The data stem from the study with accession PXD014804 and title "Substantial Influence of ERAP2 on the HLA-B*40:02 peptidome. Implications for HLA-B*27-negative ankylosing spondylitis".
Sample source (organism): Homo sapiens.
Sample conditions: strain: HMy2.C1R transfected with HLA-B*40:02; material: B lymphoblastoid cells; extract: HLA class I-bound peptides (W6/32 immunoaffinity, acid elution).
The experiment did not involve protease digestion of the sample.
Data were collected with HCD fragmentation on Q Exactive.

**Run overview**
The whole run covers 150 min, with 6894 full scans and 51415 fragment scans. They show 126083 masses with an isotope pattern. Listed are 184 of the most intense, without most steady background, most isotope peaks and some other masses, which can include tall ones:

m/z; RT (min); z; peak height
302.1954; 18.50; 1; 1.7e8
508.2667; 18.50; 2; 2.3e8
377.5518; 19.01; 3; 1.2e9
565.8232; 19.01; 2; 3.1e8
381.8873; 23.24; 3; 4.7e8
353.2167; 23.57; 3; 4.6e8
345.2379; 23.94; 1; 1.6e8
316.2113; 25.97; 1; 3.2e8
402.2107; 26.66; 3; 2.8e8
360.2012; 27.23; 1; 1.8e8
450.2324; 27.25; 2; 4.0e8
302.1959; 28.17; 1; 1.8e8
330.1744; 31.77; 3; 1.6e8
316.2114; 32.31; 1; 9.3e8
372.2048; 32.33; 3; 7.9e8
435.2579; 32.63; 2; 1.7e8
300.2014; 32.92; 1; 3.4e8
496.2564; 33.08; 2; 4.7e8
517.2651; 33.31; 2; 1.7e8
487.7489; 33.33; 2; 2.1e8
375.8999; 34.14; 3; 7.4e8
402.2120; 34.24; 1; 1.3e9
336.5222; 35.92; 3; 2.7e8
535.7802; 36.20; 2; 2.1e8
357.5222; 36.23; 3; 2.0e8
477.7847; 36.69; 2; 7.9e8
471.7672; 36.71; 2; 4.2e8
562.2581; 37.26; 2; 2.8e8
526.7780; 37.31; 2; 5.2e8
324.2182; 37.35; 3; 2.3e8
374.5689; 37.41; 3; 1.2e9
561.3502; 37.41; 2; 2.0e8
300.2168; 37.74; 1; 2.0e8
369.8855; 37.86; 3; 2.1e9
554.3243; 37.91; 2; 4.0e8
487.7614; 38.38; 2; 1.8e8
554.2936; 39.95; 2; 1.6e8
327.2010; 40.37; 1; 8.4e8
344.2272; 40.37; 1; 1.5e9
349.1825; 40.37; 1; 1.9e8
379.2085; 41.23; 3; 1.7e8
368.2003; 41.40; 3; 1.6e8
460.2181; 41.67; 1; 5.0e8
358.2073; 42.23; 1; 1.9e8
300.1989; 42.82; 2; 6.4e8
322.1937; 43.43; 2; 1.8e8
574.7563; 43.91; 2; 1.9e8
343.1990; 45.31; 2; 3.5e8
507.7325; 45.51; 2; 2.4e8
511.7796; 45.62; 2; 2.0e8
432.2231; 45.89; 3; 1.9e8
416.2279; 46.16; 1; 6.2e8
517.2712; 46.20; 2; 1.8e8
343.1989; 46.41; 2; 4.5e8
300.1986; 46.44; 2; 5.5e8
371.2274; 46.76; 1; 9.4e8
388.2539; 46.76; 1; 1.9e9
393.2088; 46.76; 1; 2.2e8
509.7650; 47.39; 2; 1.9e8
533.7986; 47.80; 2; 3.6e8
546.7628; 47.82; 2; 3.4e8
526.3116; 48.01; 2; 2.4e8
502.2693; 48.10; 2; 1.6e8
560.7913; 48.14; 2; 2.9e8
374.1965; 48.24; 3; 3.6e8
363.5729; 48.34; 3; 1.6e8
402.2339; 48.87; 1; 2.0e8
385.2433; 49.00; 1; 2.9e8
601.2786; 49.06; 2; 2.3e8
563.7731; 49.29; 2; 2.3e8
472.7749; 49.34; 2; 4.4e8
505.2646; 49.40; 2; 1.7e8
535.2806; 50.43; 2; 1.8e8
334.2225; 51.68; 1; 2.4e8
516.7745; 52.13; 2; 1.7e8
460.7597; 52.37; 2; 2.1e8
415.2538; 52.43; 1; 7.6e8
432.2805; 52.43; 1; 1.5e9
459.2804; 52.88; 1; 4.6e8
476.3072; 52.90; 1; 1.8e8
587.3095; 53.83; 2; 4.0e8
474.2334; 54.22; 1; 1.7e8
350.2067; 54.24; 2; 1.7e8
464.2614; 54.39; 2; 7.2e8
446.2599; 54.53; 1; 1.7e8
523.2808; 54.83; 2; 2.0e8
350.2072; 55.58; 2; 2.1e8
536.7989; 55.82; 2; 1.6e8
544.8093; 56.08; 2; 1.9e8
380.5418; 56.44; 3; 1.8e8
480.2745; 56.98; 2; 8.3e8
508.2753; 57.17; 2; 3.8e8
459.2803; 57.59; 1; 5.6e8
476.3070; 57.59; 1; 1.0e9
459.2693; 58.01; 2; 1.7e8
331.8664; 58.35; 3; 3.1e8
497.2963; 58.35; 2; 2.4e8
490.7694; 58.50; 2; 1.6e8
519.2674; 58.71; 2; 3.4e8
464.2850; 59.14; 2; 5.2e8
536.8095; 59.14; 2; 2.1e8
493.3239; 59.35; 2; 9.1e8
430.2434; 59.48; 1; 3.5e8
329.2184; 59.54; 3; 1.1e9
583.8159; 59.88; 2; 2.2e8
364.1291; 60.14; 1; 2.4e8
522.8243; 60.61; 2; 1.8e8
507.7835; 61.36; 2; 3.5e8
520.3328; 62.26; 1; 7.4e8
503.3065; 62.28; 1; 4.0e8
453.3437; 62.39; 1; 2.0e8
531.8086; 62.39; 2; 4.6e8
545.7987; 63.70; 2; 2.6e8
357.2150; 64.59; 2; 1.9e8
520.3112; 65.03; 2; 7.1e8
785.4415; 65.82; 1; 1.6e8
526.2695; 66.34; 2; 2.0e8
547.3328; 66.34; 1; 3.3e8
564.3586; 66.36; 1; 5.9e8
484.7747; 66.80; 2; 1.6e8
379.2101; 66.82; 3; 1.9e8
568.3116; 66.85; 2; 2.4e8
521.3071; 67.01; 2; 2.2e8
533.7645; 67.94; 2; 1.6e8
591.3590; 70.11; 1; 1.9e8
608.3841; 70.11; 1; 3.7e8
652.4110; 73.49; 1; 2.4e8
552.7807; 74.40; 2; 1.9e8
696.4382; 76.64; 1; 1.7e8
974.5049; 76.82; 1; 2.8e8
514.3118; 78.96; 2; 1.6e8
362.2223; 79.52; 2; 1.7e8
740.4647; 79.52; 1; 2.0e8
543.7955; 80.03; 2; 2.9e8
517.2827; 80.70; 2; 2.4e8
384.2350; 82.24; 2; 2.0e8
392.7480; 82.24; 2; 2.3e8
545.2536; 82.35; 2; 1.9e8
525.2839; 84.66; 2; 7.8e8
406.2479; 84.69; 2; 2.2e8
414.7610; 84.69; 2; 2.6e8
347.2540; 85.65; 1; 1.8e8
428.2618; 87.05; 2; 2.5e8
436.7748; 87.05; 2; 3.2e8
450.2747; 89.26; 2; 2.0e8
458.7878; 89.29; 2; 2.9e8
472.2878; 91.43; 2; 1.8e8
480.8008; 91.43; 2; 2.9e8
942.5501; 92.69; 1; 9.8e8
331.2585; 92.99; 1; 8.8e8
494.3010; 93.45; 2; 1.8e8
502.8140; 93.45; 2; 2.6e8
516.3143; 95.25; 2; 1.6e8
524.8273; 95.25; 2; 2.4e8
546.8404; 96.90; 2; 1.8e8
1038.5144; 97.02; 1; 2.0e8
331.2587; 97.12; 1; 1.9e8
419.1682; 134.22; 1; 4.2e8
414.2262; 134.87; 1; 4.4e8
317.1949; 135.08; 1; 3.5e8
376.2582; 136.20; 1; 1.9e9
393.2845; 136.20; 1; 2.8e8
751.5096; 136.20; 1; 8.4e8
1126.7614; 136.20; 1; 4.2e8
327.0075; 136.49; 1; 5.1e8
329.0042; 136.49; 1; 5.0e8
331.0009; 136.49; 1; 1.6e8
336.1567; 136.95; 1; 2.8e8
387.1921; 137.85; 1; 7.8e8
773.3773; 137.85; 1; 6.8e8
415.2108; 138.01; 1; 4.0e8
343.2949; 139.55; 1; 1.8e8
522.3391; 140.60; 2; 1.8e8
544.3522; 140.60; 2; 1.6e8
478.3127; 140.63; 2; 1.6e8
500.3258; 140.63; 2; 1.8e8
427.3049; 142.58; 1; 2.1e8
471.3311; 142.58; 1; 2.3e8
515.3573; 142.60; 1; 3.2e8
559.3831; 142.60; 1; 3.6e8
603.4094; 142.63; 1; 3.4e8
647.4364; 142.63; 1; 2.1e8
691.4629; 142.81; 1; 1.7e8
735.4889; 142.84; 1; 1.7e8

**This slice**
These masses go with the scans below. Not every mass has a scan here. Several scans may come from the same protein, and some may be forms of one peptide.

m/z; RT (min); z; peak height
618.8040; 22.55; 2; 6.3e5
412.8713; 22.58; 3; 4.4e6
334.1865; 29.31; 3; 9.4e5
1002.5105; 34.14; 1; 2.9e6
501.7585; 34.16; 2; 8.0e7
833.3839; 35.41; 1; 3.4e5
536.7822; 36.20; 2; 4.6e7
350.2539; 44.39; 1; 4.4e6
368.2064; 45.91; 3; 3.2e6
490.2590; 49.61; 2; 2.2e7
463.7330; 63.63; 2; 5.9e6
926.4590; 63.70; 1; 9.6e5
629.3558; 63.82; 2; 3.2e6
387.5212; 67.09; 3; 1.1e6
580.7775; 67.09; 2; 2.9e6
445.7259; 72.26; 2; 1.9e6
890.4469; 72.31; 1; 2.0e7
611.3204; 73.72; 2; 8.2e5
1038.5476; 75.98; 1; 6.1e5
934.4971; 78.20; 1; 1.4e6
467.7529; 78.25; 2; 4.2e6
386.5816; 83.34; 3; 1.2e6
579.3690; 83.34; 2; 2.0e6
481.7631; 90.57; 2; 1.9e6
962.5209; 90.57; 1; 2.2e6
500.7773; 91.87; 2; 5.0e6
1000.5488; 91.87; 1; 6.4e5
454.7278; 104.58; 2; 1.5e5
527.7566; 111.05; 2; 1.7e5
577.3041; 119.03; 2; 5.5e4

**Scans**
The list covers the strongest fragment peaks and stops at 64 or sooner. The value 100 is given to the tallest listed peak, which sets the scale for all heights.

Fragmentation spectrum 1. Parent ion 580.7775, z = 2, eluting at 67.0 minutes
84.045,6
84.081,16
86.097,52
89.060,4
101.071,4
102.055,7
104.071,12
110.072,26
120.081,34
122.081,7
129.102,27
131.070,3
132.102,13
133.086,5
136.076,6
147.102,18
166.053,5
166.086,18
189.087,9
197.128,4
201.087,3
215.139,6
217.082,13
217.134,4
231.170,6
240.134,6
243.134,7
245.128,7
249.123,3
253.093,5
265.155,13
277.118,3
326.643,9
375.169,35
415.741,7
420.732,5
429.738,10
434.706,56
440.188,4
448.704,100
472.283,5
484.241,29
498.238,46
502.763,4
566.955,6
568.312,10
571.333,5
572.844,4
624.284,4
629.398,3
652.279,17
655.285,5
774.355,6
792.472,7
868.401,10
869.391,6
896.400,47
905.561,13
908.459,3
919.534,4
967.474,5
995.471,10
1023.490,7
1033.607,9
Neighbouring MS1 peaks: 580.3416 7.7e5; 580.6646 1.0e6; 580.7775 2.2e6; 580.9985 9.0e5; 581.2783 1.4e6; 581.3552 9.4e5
Call: HDRNEPFVF [99%]
Source protein: Peptidyl-prolyl cis-trans isomerase FKBP5 (FKBP5, Q13451)
Assignments:
mz,ion
84.045,immonium E-H2O
102.055,immonium E
110.072,immonium H
120.081,immonium F
166.086,y1
217.134,internal-PF-CO
245.128,internal-PF
253.093,b2
265.155,y2
326.643,b5²⁺
375.169,b6²⁺
440.188,b7-NH3²⁺
448.704,b7²⁺
498.238,b8²⁺
624.284,a5
652.279,b5
868.401,a7
896.400,b7
908.459,y7
967.474,a8
995.471,b8
1023.490,y8

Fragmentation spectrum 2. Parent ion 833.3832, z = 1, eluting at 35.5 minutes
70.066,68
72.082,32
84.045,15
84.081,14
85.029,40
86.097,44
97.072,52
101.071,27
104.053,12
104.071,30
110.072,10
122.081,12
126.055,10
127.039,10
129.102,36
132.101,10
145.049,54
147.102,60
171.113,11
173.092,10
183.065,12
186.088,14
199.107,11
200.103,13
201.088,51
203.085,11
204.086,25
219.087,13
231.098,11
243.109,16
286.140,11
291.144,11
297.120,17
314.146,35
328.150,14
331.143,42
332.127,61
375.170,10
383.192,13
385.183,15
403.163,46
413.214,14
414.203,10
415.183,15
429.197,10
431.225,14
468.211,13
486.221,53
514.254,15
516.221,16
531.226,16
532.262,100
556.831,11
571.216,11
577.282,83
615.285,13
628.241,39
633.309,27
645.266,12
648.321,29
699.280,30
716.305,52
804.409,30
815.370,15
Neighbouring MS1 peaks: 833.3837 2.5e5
Call: AEMAQNAV [99%]
Source protein: Catenin beta-1 (CTNNB1, P35222)
Assignments:
mz,ion
72.082,immonium V
84.045,immonium E-H2O
101.071,immonium Q
104.053,immonium M
171.113,y2-H2O
173.092,a2
201.088,b2
314.146,internal-AQN
331.143,internal-MAQ
332.127,b3
375.170,a4
385.183,internal-AQNA
403.163,b4
413.214,y4-H2O
414.203,y4-NH3
431.225,y4
531.226,b5
628.241,b6-NH3
633.309,y6
645.266,b6
699.280,b7-NH3
716.305,b7
815.370,p-H2O

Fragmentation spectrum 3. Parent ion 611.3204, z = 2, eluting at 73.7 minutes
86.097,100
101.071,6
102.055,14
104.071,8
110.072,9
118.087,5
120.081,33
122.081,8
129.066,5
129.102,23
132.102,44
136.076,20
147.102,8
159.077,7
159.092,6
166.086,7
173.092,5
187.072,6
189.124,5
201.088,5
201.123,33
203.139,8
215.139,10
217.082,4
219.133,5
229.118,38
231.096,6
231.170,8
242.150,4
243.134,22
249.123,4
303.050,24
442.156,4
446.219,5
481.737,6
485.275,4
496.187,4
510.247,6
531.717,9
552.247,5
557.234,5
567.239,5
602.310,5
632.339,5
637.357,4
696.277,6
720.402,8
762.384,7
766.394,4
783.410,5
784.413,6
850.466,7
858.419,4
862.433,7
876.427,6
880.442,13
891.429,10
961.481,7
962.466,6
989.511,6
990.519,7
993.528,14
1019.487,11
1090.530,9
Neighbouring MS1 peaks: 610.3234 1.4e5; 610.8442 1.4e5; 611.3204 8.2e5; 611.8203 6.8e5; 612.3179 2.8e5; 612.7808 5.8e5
Call: VEINEKFTEL [98%]
Source protein: Ubiquitin carboxyl-terminal hydrolase CYLD (CYLD, Q9NQC7)
Assignments:
mz,ion
86.097,immonium L/I
102.055,immonium E
120.081,immonium F
132.102,y1
201.123,a2
229.118,b2
231.096,internal-TE
243.134,y2-H2O
249.123,internal-FT
485.275,internal-INEK
602.310,p-H2O²⁺
637.357,y5
766.394,y6
862.433,y7-H2O
880.442,y7
993.528,y8
1090.530,b9

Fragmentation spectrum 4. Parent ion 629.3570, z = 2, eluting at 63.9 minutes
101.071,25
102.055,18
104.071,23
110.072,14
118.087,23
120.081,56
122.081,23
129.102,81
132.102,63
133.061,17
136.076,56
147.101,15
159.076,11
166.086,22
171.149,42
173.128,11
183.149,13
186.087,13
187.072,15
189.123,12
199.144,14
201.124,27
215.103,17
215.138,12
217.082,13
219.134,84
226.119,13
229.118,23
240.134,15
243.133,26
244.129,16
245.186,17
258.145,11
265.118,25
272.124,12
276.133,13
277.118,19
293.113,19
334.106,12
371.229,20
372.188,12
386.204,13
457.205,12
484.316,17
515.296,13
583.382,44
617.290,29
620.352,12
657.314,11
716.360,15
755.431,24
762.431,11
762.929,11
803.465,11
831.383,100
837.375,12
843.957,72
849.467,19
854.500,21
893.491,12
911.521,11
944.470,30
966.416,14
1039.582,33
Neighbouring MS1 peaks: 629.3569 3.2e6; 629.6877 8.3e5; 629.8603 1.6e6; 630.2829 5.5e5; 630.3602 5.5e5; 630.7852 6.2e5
Call: KEILVGDVGQTV [99%]
Source protein: Cofilin-1 (CFL1, P23528)
Assignments:
mz,ion
101.071,immonium Q
102.055,immonium E
118.087,y1
201.124,y2-H2O
219.134,y2
240.134,b2-H2O
258.145,b2
272.124,internal-VGD
371.229,b3
386.204,y4-H2O
484.316,b4
583.382,b5
620.352,p-H2O²⁺
755.431,b7
854.500,b8
911.521,b9
1039.582,b10

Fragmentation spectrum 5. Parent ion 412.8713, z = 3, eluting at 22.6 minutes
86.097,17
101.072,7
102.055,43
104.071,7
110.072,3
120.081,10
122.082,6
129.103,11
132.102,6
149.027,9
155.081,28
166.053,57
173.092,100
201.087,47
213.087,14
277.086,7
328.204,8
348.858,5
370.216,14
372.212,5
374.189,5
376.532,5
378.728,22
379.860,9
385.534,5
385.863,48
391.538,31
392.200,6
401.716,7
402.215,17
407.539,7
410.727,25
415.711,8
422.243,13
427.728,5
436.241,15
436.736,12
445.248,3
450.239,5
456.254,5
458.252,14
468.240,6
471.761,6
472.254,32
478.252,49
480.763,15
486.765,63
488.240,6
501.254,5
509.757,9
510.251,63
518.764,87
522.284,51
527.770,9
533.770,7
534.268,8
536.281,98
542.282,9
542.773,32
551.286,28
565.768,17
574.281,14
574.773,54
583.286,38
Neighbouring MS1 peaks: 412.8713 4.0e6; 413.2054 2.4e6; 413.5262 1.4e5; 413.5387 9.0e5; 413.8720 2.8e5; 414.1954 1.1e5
Call: AETDRRTLQM(ox) [99%]
Source protein: NADH dehydrogenase [ubiquinone] 1 alpha subcomplex subunit 13 (NDUFA13, Q9P0J0)
Assignments:
mz,ion
86.097,immonium L/I
101.072,immonium Q
102.055,immonium E
166.053,y1
173.092,a2
201.087,b2
277.086,y2-NH3
378.728,y6-CH4SO²⁺
391.538,p-CH4SO³⁺
402.215,y6-NH3²⁺
410.727,y6²⁺
415.711,b7²⁺
436.241,y7-CH4SO²⁺
468.240,y7²⁺
472.254,b8²⁺
486.765,y8-CH4SO²⁺
509.757,y8-H2O²⁺
510.251,y8-NH3²⁺
518.764,y8²⁺
527.770,b9-NH3²⁺
536.281,b9²⁺
551.286,y9-CH4SO²⁺
574.281,y9-H2O²⁺
574.773,y9-NH3²⁺
583.286,y9²⁺

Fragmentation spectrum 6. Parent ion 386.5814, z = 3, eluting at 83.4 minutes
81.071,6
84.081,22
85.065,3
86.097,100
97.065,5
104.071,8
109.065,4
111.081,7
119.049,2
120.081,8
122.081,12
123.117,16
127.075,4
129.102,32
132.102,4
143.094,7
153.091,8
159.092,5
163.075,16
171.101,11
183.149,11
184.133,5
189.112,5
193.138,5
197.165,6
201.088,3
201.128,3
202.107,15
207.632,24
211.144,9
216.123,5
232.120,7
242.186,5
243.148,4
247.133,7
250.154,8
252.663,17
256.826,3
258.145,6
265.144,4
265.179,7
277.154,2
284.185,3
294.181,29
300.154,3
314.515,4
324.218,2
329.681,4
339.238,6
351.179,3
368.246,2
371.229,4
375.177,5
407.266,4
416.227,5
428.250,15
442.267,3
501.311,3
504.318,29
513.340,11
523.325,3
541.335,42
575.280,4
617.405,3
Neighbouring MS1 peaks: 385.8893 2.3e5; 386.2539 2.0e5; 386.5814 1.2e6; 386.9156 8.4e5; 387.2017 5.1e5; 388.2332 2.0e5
Call: KEAVILPIKF [99%]
Source protein: Vacuolar protein sorting-associated protein 4A (VPS4A, Q9UN37) (or a close relative)
Assignments:
mz,ion
84.081,immonium K-NH3
86.097,immonium L/I
120.081,immonium F
183.149,internal-LP-CO
201.088,internal-EA
211.144,internal-LP
242.186,internal-IK
252.663,y4²⁺
258.145,b2
277.154,y2-NH3
294.181,y2
300.154,internal-EAV
339.238,internal-PIK
407.266,y3
428.250,b4
504.318,y4
513.340,a5
523.325,b5-H2O
541.335,b5
617.405,y5

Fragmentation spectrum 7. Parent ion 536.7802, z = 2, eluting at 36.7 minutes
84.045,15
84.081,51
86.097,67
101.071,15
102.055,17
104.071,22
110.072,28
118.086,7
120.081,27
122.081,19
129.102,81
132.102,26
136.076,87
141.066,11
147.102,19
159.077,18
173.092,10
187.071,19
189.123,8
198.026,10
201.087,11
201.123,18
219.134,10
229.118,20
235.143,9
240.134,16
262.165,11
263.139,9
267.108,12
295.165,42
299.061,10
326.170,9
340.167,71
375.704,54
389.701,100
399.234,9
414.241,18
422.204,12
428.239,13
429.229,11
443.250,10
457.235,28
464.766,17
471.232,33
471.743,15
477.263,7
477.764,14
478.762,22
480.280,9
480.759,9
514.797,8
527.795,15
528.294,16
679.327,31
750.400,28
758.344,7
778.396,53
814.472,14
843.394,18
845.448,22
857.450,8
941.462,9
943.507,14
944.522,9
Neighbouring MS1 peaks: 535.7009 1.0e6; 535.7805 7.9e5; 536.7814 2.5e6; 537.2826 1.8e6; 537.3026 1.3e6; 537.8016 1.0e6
Call: AERHGQVYL [98%]
Source protein: Ras association domain-containing protein 1 (RASSF1, Q9NS23)
Assignments:
mz,ion
84.045,immonium E-H2O
86.097,immonium L/I
101.071,immonium Q
102.055,immonium E
110.072,immonium H
132.102,y1
136.076,immonium Y
173.092,a2
201.087,b2
295.165,y2
340.167,b6²⁺
389.701,b7²⁺
471.232,b8²⁺
679.327,b6
750.400,a7
778.396,b7
941.462,b8

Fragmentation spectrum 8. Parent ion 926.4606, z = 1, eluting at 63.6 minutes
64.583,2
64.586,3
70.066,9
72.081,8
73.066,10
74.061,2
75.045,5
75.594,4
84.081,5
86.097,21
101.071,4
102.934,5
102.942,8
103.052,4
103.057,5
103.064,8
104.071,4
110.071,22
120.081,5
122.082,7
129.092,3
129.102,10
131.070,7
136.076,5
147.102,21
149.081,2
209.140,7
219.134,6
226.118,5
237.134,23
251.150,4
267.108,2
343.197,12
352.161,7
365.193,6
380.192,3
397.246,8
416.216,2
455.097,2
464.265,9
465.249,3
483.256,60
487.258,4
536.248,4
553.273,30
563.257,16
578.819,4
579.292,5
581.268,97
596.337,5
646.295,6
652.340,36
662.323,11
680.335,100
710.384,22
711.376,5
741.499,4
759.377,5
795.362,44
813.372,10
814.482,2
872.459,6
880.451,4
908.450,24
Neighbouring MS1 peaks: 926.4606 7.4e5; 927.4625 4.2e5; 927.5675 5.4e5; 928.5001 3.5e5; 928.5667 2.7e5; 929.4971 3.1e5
Call: SEGGLHVDL [99%]
Source protein: Eukaryotic translation initiation factor 3 subunit M (EIF3M, Q7L2H7)
Assignments:
mz,ion
72.081,immonium V
86.097,immonium L/I
110.071,immonium H
209.140,internal-HV-CO
237.134,internal-HV
251.150,internal-LH
352.161,internal-HVD
365.193,internal-GGLH
465.249,y4-H2O
483.256,y4
553.273,a6
563.257,b6-H2O
581.268,b6
596.337,y5
652.340,a7
662.323,b7-H2O
680.335,b7
710.384,y7
795.362,b8
908.450,p-H2O

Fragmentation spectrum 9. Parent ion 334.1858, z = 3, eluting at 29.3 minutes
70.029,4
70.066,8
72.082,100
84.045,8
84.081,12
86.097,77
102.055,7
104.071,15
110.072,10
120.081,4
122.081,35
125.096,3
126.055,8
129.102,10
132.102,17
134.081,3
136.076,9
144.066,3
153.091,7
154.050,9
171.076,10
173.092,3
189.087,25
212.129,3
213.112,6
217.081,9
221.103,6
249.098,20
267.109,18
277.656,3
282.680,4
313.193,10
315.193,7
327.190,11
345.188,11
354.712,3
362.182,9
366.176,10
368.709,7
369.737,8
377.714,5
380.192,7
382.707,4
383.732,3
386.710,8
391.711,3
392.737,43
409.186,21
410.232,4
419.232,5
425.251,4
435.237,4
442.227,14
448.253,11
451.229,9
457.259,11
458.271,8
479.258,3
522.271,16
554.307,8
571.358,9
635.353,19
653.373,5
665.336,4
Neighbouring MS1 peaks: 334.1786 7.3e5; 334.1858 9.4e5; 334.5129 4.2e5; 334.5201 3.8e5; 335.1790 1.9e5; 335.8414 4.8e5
Call: HELVFGVSL [80%]
Source protein: Bleomycin hydrolase (BLMH, Q13867), if the peptide is right
Assignments:
mz,ion
72.082,immonium V
84.045,immonium E-H2O
86.097,immonium L/I
102.055,immonium E
110.072,immonium H
120.081,immonium F
132.102,y1
249.098,b2-H2O
267.109,b2
362.182,b3-H2O
380.192,b3
382.707,b7-H2O²⁺
391.711,b7²⁺
435.237,b8²⁺
479.258,b4
665.336,b6-H2O

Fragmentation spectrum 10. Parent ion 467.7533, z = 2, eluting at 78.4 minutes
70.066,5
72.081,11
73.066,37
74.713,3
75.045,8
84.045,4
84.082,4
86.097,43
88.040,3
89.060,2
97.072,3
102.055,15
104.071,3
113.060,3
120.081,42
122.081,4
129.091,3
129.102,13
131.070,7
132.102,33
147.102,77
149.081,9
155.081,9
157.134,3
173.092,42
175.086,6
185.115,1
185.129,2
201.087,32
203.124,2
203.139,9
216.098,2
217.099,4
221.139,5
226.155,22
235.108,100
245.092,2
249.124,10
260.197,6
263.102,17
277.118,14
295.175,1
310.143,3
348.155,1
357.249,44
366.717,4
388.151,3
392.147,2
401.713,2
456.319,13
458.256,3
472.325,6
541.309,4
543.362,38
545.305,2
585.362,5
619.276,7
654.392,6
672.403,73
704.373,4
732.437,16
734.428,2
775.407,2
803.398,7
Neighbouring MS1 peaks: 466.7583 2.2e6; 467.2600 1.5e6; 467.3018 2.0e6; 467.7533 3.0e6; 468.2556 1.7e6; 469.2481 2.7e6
Call: DFEARIAL [90%]
Source protein: NADH dehydrogenase [ubiquinone] 1 alpha subcomplex subunit 13 (NDUFA13, Q9P0J0)
Assignments:
mz,ion
84.045,immonium E-H2O
86.097,immonium L/I
88.040,a1
102.055,immonium E
120.081,immonium F
132.102,y1
173.092,internal-EA-CO
185.129,y2-H2O
201.087,internal-EA
203.139,y2
235.108,a2
245.092,b2-H2O
249.124,internal-FE-CO
263.102,b2
277.118,internal-FE
310.143,b5²⁺
348.155,internal-FEA
392.147,b3
472.325,y4
543.362,y5
619.276,b5
654.392,y6-H2O
672.403,y6
775.407,a7
803.398,b7

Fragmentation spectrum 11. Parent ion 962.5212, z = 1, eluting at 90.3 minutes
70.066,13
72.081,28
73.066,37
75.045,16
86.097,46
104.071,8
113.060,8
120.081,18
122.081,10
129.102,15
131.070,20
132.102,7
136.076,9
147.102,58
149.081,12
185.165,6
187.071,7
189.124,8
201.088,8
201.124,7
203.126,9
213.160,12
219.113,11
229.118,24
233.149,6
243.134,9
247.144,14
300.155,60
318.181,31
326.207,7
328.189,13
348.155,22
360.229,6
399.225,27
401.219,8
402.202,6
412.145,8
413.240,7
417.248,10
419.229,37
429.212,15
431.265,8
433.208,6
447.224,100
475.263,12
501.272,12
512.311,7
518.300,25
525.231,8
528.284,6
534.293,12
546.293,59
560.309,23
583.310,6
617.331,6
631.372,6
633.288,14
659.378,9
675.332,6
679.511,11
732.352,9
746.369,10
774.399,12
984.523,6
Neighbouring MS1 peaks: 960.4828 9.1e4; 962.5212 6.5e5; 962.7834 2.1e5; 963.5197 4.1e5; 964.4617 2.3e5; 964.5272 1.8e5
Call: VEAFVIDAV [99%]
Source protein: Eukaryotic translation initiation factor 3 subunit M (EIF3M, Q7L2H7)
Assignments:
mz,ion
72.081,immonium V
86.097,immonium L/I
120.081,immonium F
189.124,y2
201.124,a2
229.118,b2
300.155,b3
318.181,internal-AFV
328.189,internal-VID
348.155,internal-EAF
360.229,internal-FVI
399.225,y4-H2O
419.229,a4
429.212,b4-H2O
431.265,internal-AFVI
447.224,b4
518.300,a5
528.284,b5-H2O
546.293,b5
659.378,b6
774.399,b7

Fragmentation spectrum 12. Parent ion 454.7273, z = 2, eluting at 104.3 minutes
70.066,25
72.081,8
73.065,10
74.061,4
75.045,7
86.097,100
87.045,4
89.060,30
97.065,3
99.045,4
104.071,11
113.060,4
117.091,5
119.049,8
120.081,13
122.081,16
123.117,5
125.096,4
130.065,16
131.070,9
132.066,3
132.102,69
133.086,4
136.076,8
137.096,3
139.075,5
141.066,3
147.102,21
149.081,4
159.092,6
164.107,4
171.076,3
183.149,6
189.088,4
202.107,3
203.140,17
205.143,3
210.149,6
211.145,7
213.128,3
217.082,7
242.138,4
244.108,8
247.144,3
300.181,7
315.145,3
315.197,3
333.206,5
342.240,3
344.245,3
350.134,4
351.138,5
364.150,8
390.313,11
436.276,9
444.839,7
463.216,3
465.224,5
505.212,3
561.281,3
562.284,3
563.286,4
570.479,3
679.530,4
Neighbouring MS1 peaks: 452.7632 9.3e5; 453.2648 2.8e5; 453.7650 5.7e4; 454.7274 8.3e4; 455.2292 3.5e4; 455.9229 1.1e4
Call: TDFVGWAL [95%]
Source protein: Ribonuclease H2 subunit A (RNASEH2A, O75792)
Assignments:
mz,ion
72.081,immonium V
74.061,a1
86.097,immonium L/I
120.081,immonium F
132.102,y1
159.092,immonium W
189.088,a2
203.140,y2
217.082,b2
244.108,internal-GW
247.144,internal-FV
315.145,internal-GWA
364.150,b3
463.216,b4

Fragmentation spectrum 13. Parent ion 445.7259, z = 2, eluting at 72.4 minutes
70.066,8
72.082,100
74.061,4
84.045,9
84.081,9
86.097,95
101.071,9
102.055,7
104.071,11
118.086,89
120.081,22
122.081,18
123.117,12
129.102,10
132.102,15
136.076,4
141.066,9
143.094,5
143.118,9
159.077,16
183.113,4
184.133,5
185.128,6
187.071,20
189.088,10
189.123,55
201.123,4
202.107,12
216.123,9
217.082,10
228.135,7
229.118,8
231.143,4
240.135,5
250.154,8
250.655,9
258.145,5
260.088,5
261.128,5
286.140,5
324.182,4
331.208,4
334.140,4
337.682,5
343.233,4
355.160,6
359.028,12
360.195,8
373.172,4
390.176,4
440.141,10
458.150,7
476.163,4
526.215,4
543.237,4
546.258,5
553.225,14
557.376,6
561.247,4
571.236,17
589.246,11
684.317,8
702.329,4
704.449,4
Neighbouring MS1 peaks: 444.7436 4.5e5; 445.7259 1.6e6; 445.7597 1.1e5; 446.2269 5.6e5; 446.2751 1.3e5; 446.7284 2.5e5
Call: SEDGSLLAV [90%]; or SGDDTLIAV [5%]
Source protein: WD repeat-containing protein 75 (WDR75, Q8IWA0)
Assignments, taking the likeliest candidate:
mz,ion
72.082,immonium V
84.045,immonium E-H2O
86.097,immonium L/I
102.055,immonium E
118.086,y1
183.113,internal-SL-H2O
185.128,internal-LA
189.088,a2
189.123,y2
201.123,internal-SL
217.082,b2
240.135,internal-GSL-H2O
258.145,internal-GSL
260.088,internal-DGS
373.172,internal-DGSL
458.150,b5-H2O
476.163,b5
561.247,a6
571.236,b6-H2O
589.246,b6
684.317,b7-H2O
702.329,b7

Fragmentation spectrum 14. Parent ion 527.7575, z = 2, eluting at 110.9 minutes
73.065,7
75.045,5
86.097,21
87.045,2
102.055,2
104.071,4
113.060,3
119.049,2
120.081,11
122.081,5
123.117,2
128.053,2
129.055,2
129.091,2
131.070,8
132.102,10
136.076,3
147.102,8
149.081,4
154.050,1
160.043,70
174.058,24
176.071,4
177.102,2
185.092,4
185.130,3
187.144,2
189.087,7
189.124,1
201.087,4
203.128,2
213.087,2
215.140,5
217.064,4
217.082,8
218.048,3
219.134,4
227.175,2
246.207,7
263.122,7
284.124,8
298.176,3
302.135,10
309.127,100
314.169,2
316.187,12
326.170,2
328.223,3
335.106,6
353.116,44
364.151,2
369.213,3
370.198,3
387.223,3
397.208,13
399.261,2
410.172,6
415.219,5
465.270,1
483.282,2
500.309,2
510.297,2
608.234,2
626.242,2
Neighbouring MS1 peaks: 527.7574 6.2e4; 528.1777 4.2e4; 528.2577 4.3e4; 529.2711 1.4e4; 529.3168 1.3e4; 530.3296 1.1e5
Call: SEFFDLPSL [95%]
Source protein: GDP-fucose protein O-fucosyltransferase 2 (POFUT2, Q9Y2G5)
Assignments:
mz,ion
86.097,immonium L/I
102.055,immonium E
120.081,immonium F
132.102,y1
189.087,a2
217.082,b2
219.134,y2
298.176,y3-H2O
316.187,y3
364.151,b3
608.234,b5-H2O
626.242,b5

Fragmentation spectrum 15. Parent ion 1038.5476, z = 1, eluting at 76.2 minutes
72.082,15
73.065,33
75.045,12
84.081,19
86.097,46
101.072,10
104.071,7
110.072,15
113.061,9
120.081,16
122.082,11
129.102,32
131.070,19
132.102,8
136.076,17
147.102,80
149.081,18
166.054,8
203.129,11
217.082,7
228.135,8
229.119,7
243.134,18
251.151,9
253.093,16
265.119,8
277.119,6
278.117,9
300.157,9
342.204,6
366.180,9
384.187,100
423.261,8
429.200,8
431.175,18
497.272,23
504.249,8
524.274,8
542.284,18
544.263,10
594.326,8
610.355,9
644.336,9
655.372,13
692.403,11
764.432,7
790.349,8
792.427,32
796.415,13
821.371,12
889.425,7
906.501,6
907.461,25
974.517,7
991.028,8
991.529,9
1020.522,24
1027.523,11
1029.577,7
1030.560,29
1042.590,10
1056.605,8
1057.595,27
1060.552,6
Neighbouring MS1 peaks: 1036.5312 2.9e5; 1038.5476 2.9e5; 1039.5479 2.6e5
Call: LEGELIHDL [99%]
Source protein: Eukaryotic translation initiation factor 3 subunit M (EIF3M, Q7L2H7)
Assignments:
mz,ion
86.097,immonium L/I
110.072,immonium H
132.102,y1
229.119,y2-H2O
243.134,b2
300.157,b3
366.180,y3-H2O
384.187,y3
429.200,b4
497.272,y4
524.274,b5-H2O
542.284,b5
610.355,y5
655.372,b6
764.432,a7
792.427,b7
796.415,y7
907.461,b8
1020.522,p-H2O

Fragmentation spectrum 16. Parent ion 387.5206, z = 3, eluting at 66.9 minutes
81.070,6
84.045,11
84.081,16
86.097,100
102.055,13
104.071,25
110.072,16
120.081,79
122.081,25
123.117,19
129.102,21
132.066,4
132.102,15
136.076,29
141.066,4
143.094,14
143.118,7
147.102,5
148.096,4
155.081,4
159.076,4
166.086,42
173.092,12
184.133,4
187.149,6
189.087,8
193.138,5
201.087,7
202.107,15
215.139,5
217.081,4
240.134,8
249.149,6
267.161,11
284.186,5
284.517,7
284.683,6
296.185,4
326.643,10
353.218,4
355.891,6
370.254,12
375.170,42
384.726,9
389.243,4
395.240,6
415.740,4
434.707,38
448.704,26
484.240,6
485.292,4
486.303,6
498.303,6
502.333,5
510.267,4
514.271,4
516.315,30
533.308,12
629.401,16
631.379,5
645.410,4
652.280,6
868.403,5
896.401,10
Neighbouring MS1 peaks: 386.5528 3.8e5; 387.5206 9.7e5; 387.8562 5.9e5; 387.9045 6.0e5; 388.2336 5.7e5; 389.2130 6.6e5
The same neutral mass as scan 1, in a different charge state and at about the same time. The peaks in common include scan 1's b5, b5²⁺, b6²⁺, b7, b7²⁺ and y1.
Call: HDRNEPFVF [95%]
Source protein: Peptidyl-prolyl cis-trans isomerase FKBP5 (FKBP5, Q13451)
Assignments:
mz,ion
84.045,immonium E-H2O
102.055,immonium E
110.072,immonium H
120.081,immonium F
166.086,y1
326.643,b5²⁺
375.170,b6²⁺
448.704,b7²⁺
652.280,b5
868.403,a7
896.401,b7

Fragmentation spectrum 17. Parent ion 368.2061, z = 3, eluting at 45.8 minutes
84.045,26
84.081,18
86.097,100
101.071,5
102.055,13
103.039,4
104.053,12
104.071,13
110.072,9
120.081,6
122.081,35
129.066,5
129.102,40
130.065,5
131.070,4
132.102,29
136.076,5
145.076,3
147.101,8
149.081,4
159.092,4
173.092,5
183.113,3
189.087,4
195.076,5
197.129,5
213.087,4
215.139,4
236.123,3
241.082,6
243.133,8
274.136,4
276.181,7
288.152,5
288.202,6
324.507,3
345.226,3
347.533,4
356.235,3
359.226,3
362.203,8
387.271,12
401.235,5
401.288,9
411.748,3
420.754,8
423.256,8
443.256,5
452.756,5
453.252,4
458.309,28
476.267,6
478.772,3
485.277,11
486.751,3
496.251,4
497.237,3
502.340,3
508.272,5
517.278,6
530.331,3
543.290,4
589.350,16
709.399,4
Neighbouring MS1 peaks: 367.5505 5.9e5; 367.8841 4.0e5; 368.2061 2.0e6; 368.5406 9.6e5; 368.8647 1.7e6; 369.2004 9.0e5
Call: QEGAKMAVRL [99%]
Source protein: Catenin beta-1 (CTNNB1, P35222) (or a close relative)
Assignments:
mz,ion
84.045,immonium E-H2O
84.081,immonium K-NH3
86.097,immonium L/I
101.071,a1
102.055,immonium E
104.053,immonium M
129.066,internal-GA
132.102,y1
241.082,b2-NH3
288.202,y2
359.226,y6²⁺
362.203,p-H2O³⁺
387.271,y3
423.256,y8²⁺
458.309,y4
478.772,y9-H2O²⁺
496.251,b5-H2O
497.237,b5-NH3
589.350,y5

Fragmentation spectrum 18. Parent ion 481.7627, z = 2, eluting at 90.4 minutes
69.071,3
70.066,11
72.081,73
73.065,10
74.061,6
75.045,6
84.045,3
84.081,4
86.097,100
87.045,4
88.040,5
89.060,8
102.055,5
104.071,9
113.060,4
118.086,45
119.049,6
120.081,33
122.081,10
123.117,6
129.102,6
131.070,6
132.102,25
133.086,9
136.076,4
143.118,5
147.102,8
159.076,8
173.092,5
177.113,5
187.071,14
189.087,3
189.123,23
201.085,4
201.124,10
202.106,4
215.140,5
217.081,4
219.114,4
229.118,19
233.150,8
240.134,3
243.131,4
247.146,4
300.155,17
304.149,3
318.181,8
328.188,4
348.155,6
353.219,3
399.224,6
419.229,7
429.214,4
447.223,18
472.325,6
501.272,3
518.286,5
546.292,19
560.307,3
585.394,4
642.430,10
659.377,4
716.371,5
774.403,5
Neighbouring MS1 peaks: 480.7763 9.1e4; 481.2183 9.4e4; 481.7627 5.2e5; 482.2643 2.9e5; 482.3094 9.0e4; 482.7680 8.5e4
The same neutral mass as scan 11, in a different charge state and at about the same time. The peaks in common include scan 11's b2, b3, b4, b5, b6, b7 and y2.
Call: VEAFVIDAV [99%]
Source protein: Eukaryotic translation initiation factor 3 subunit M (EIF3M, Q7L2H7)
Assignments:
mz,ion
72.081,immonium V
84.045,immonium E-H2O
86.097,immonium L/I
88.040,immonium D
102.055,immonium E
118.086,y1
120.081,immonium F
159.076,internal-DA-CO
173.092,internal-EA-CO
187.071,internal-DA
189.123,y2
201.085,internal-EA
201.124,a2
219.114,internal-AF
229.118,b2
247.146,internal-FV
300.155,b3
304.149,y3
318.181,internal-AFV
328.188,internal-VID
348.155,internal-EAF
399.224,y4-H2O
419.229,a4
429.214,b4-H2O
447.223,b4
546.292,b5
659.377,b6
774.403,b7

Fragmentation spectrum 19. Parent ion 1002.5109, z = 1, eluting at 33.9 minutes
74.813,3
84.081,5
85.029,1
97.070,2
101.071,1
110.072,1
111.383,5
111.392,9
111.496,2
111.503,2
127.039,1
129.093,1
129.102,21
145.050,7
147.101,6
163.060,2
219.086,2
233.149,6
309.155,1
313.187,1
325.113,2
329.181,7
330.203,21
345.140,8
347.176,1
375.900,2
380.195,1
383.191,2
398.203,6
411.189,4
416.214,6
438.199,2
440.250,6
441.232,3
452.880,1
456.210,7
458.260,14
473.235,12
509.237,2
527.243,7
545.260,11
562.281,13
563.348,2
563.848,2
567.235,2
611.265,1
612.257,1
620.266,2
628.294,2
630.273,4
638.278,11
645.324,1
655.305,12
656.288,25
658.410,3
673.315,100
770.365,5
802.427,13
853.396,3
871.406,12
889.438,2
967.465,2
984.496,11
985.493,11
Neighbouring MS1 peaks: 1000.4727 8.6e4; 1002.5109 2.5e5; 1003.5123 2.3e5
Call: AEKSEQPTL [99%]
Source protein: WD repeat-containing protein 75 (WDR75, Q8IWA0)
Assignments:
mz,ion
84.081,immonium K-NH3
101.071,immonium Q
233.149,y2
329.181,b3
330.203,y3
345.140,internal-SEQ
398.203,b4-H2O
416.214,b4
440.250,y4-H2O
441.232,y4-NH3
456.210,internal-EQPT
458.260,y4
473.235,internal-KSEQ
527.243,b5-H2O
545.260,b5
645.324,a6
655.305,b6-H2O
656.288,b6-NH3
673.315,b6
770.365,b7
802.427,y7
853.396,b8-H2O
871.406,b8
984.496,p-H2O
985.493,p-NH3

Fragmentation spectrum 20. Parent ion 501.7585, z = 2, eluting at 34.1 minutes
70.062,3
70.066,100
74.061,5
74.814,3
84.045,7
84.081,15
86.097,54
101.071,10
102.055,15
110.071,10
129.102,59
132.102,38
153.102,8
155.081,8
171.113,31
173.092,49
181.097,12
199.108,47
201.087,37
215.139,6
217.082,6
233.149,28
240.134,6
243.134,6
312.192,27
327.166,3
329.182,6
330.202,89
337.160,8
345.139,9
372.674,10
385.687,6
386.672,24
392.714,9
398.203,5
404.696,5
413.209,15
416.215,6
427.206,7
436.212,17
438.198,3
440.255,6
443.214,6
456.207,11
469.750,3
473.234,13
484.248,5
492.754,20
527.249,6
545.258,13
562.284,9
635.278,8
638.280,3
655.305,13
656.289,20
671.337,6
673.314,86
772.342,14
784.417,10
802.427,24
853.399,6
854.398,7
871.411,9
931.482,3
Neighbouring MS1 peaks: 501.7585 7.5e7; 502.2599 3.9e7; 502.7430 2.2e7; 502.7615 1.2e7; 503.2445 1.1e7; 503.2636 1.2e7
The same neutral mass as scan 19, in a different charge state and at about the same time. The peaks in common include that scan's b3, b4, b5, b6, b8, y2, y3 and y7.
Call: AEKSEQPTL [99%]
Source protein: WD repeat-containing protein 75 (WDR75, Q8IWA0)
Assignments:
mz,ion
70.066,immonium P
74.061,immonium T
84.045,immonium E-H2O
84.081,immonium K-NH3
86.097,immonium L/I
101.071,immonium Q
102.055,immonium E
132.102,y1
171.113,internal-PT-CO
173.092,a2
181.097,internal-PT-H2O
199.108,internal-PT
201.087,b2
215.139,y2-H2O
217.082,internal-SE
233.149,y2
312.192,y3-H2O
327.166,internal-QPT
329.182,b3
330.202,y3
337.160,b6²⁺
345.139,internal-SEQ
385.687,b7²⁺
392.714,y7-H2O²⁺
398.203,b4-H2O
416.215,b4
427.206,b8-H2O²⁺
436.212,b8²⁺
440.255,y4-H2O
456.207,internal-EQPT
473.234,internal-KSEQ
492.754,p-H2O²⁺
527.249,b5-H2O
545.258,b5
655.305,b6-H2O
656.289,b6-NH3
673.314,b6
784.417,y7-H2O
802.427,y7
853.399,b8-H2O
854.398,b8-NH3
871.411,b8
931.482,y8

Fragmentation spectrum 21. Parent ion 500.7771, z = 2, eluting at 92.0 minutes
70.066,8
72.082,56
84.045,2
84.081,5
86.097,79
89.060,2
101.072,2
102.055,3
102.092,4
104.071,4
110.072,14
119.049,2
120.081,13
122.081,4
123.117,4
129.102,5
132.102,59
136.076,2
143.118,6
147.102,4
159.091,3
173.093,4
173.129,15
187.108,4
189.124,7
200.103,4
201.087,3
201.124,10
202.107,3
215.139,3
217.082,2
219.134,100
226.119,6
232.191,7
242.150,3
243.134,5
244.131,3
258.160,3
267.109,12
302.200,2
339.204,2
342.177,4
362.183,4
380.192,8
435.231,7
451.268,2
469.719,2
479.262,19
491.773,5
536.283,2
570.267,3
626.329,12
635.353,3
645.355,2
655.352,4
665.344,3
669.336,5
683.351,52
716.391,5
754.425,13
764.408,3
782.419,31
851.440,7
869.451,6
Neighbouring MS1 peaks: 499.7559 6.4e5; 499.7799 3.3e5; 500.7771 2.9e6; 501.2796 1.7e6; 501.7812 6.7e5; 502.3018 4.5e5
Call: HELVFGVSL [99%]
Source protein: Bleomycin hydrolase (BLMH, Q13867)
Assignments:
mz,ion
72.082,immonium V
84.045,immonium E-H2O
86.097,immonium L/I
102.055,immonium E
110.072,immonium H
120.081,immonium F
132.102,y1
187.108,internal-VS
201.124,y2-H2O
215.139,internal-EL-CO
219.134,y2
226.119,internal-GVS-H2O
243.134,internal-EL
244.131,internal-GVS
267.109,b2
342.177,b6²⁺
362.183,b3-H2O
380.192,b3
435.231,b8²⁺
451.268,a4
479.262,b4
491.773,p-H2O²⁺
626.329,b5
655.352,a6
665.344,b6-H2O
683.351,b6
754.425,a7
764.408,b7-H2O
782.419,b7
851.440,b8-H2O
869.451,b8

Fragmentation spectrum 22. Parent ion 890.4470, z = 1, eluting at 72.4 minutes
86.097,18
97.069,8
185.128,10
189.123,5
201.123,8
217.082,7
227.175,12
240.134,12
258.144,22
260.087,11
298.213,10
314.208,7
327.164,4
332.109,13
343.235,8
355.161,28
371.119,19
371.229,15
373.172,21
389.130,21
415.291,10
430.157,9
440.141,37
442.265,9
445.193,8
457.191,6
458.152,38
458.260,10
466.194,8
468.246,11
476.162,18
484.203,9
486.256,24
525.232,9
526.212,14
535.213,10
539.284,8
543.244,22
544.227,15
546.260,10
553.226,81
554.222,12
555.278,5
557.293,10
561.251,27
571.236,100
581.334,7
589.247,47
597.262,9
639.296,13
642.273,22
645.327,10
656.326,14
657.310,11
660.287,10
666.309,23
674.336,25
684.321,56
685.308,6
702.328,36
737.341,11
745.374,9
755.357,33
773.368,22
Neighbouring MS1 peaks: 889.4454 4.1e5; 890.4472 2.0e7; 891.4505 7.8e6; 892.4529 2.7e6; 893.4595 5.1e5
The same neutral mass as scan 13, in a different charge state and at about the same time. The peaks in common include that scan's b2, b5, b6, b7 and y2.
Call: SEDGSLLAV [99%]
Source protein: WD repeat-containing protein 75 (WDR75, Q8IWA0)
Assignments:
mz,ion
86.097,immonium L/I
189.123,y2
217.082,b2
240.134,internal-GSL-H2O
258.144,internal-GSL
260.087,internal-DGS
298.213,internal-LLA
314.208,internal-SLL
332.109,b3
371.119,b4-H2O
371.229,internal-GSLL
373.172,internal-DGSL
389.130,b4
415.291,y4
458.152,b5-H2O
476.162,b5
561.251,a6
571.236,b6-H2O
589.247,b6
674.336,a7
684.321,b7-H2O
702.328,b7
745.374,a8
755.357,b8-H2O
773.368,b8

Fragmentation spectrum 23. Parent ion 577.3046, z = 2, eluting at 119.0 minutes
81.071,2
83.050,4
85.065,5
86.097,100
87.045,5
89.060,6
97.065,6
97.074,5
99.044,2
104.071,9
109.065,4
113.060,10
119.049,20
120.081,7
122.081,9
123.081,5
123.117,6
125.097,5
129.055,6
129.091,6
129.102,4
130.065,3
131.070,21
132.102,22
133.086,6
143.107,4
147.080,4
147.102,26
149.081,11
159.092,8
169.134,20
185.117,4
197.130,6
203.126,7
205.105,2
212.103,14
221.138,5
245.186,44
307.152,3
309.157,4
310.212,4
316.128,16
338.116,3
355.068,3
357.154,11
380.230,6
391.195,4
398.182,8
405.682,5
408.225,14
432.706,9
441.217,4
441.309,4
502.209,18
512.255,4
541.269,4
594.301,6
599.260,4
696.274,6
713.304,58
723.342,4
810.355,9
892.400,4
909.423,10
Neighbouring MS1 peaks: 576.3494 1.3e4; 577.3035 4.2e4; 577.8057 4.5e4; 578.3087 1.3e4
Call: WEWPNPVLL [99%]
Source protein: Poly(A) polymerase gamma (PAPOLG, Q9BWT3) (or a close relative)
Assignments:
mz,ion
86.097,immonium L/I
132.102,y1
159.092,immonium W
169.134,internal-PV-CO
197.130,internal-PV
212.103,internal-PN
245.186,y2
309.157,internal-PNP
310.212,internal-PVL
316.128,b2
398.182,internal-WPN
408.225,internal-PNPV
441.309,y4
502.209,b3
599.260,b4
696.274,b5-NH3
713.304,b5
810.355,b6
892.400,b7-NH3
909.423,b7

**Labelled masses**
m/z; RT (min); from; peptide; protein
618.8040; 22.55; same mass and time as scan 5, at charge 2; AETDRRTLQM(ox); NDUFA13
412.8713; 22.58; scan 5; AETDRRTLQM(ox); NDUFA13
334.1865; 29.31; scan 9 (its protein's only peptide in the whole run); HELVFGVSL (uncertain); BLMH, if the peptide is right (rests on one peptide)
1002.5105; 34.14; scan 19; AEKSEQPTL; WDR75
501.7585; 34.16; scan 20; AEKSEQPTL; WDR75
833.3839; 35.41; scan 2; AEMAQNAV; CTNNB1
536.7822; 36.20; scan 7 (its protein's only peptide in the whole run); AERHGQVYL; RASSF1 (rests on one peptide)
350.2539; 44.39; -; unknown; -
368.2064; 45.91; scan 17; QEGAKMAVRL; CTNNB1 (or a close relative)
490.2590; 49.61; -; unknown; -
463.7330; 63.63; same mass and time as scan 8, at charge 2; SEGGLHVDL; EIF3M
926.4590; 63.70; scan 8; SEGGLHVDL; EIF3M
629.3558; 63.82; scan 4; KEILVGDVGQTV; CFL1
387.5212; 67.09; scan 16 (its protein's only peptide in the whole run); HDRNEPFVF; FKBP5 (rests on one peptide)
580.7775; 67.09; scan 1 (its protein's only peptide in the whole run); HDRNEPFVF; FKBP5 (rests on one peptide)
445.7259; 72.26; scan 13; SEDGSLLAV; WDR75
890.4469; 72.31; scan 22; SEDGSLLAV; WDR75
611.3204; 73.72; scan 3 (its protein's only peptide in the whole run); VEINEKFTEL; CYLD (rests on one peptide)
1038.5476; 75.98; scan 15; LEGELIHDL; EIF3M
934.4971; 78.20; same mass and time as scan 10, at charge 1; DFEARIAL; NDUFA13
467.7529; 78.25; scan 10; DFEARIAL; NDUFA13
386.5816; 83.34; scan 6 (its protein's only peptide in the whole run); KEAVILPIKF; VPS4A (or a close relative) (rests on one peptide)
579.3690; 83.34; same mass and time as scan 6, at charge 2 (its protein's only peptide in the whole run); KEAVILPIKF; VPS4A (or a close relative) (rests on one peptide)
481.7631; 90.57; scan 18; VEAFVIDAV; EIF3M
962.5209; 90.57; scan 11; VEAFVIDAV; EIF3M
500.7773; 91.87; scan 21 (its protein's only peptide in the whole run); HELVFGVSL; BLMH (rests on one peptide)
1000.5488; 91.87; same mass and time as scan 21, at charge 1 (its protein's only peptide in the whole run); HELVFGVSL; BLMH (rests on one peptide)
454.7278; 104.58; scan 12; TDFVGWAL; RNASEH2A
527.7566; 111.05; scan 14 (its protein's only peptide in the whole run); SEFFDLPSL; POFUT2 (rests on one peptide)
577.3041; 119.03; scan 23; WEWPNPVLL; PAPOLG (or a close relative)

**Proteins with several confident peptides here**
- Scans 2 and 17: 2 peptides of Catenin beta-1 (CTNNB1, P35222). These scans cover residues 266-275 and 478-485 of its 781 residues. 1 of the peptides could also come from a close relative.
- Scans 5 and 10: 2 peptides of NADH dehydrogenase [ubiquinone] 1 alpha subcomplex subunit 13 (NDUFA13, Q9P0J0). These scans cover residues 64-71 and 77-86 of its 144 residues.
- Scans 8, 11, 15 and 18: 3 peptides of Eukaryotic translation initiation factor 3 subunit M (EIF3M, Q7L2H7). These scans cover residues 34-42, 232-240 and 308-316 of its 374 residues.
- Scans 13, 19, 20 and 22: 2 peptides of WD repeat-containing protein 75 (WDR75, Q8IWA0). These scans cover residues 453-461 and 507-515 of its 830 residues.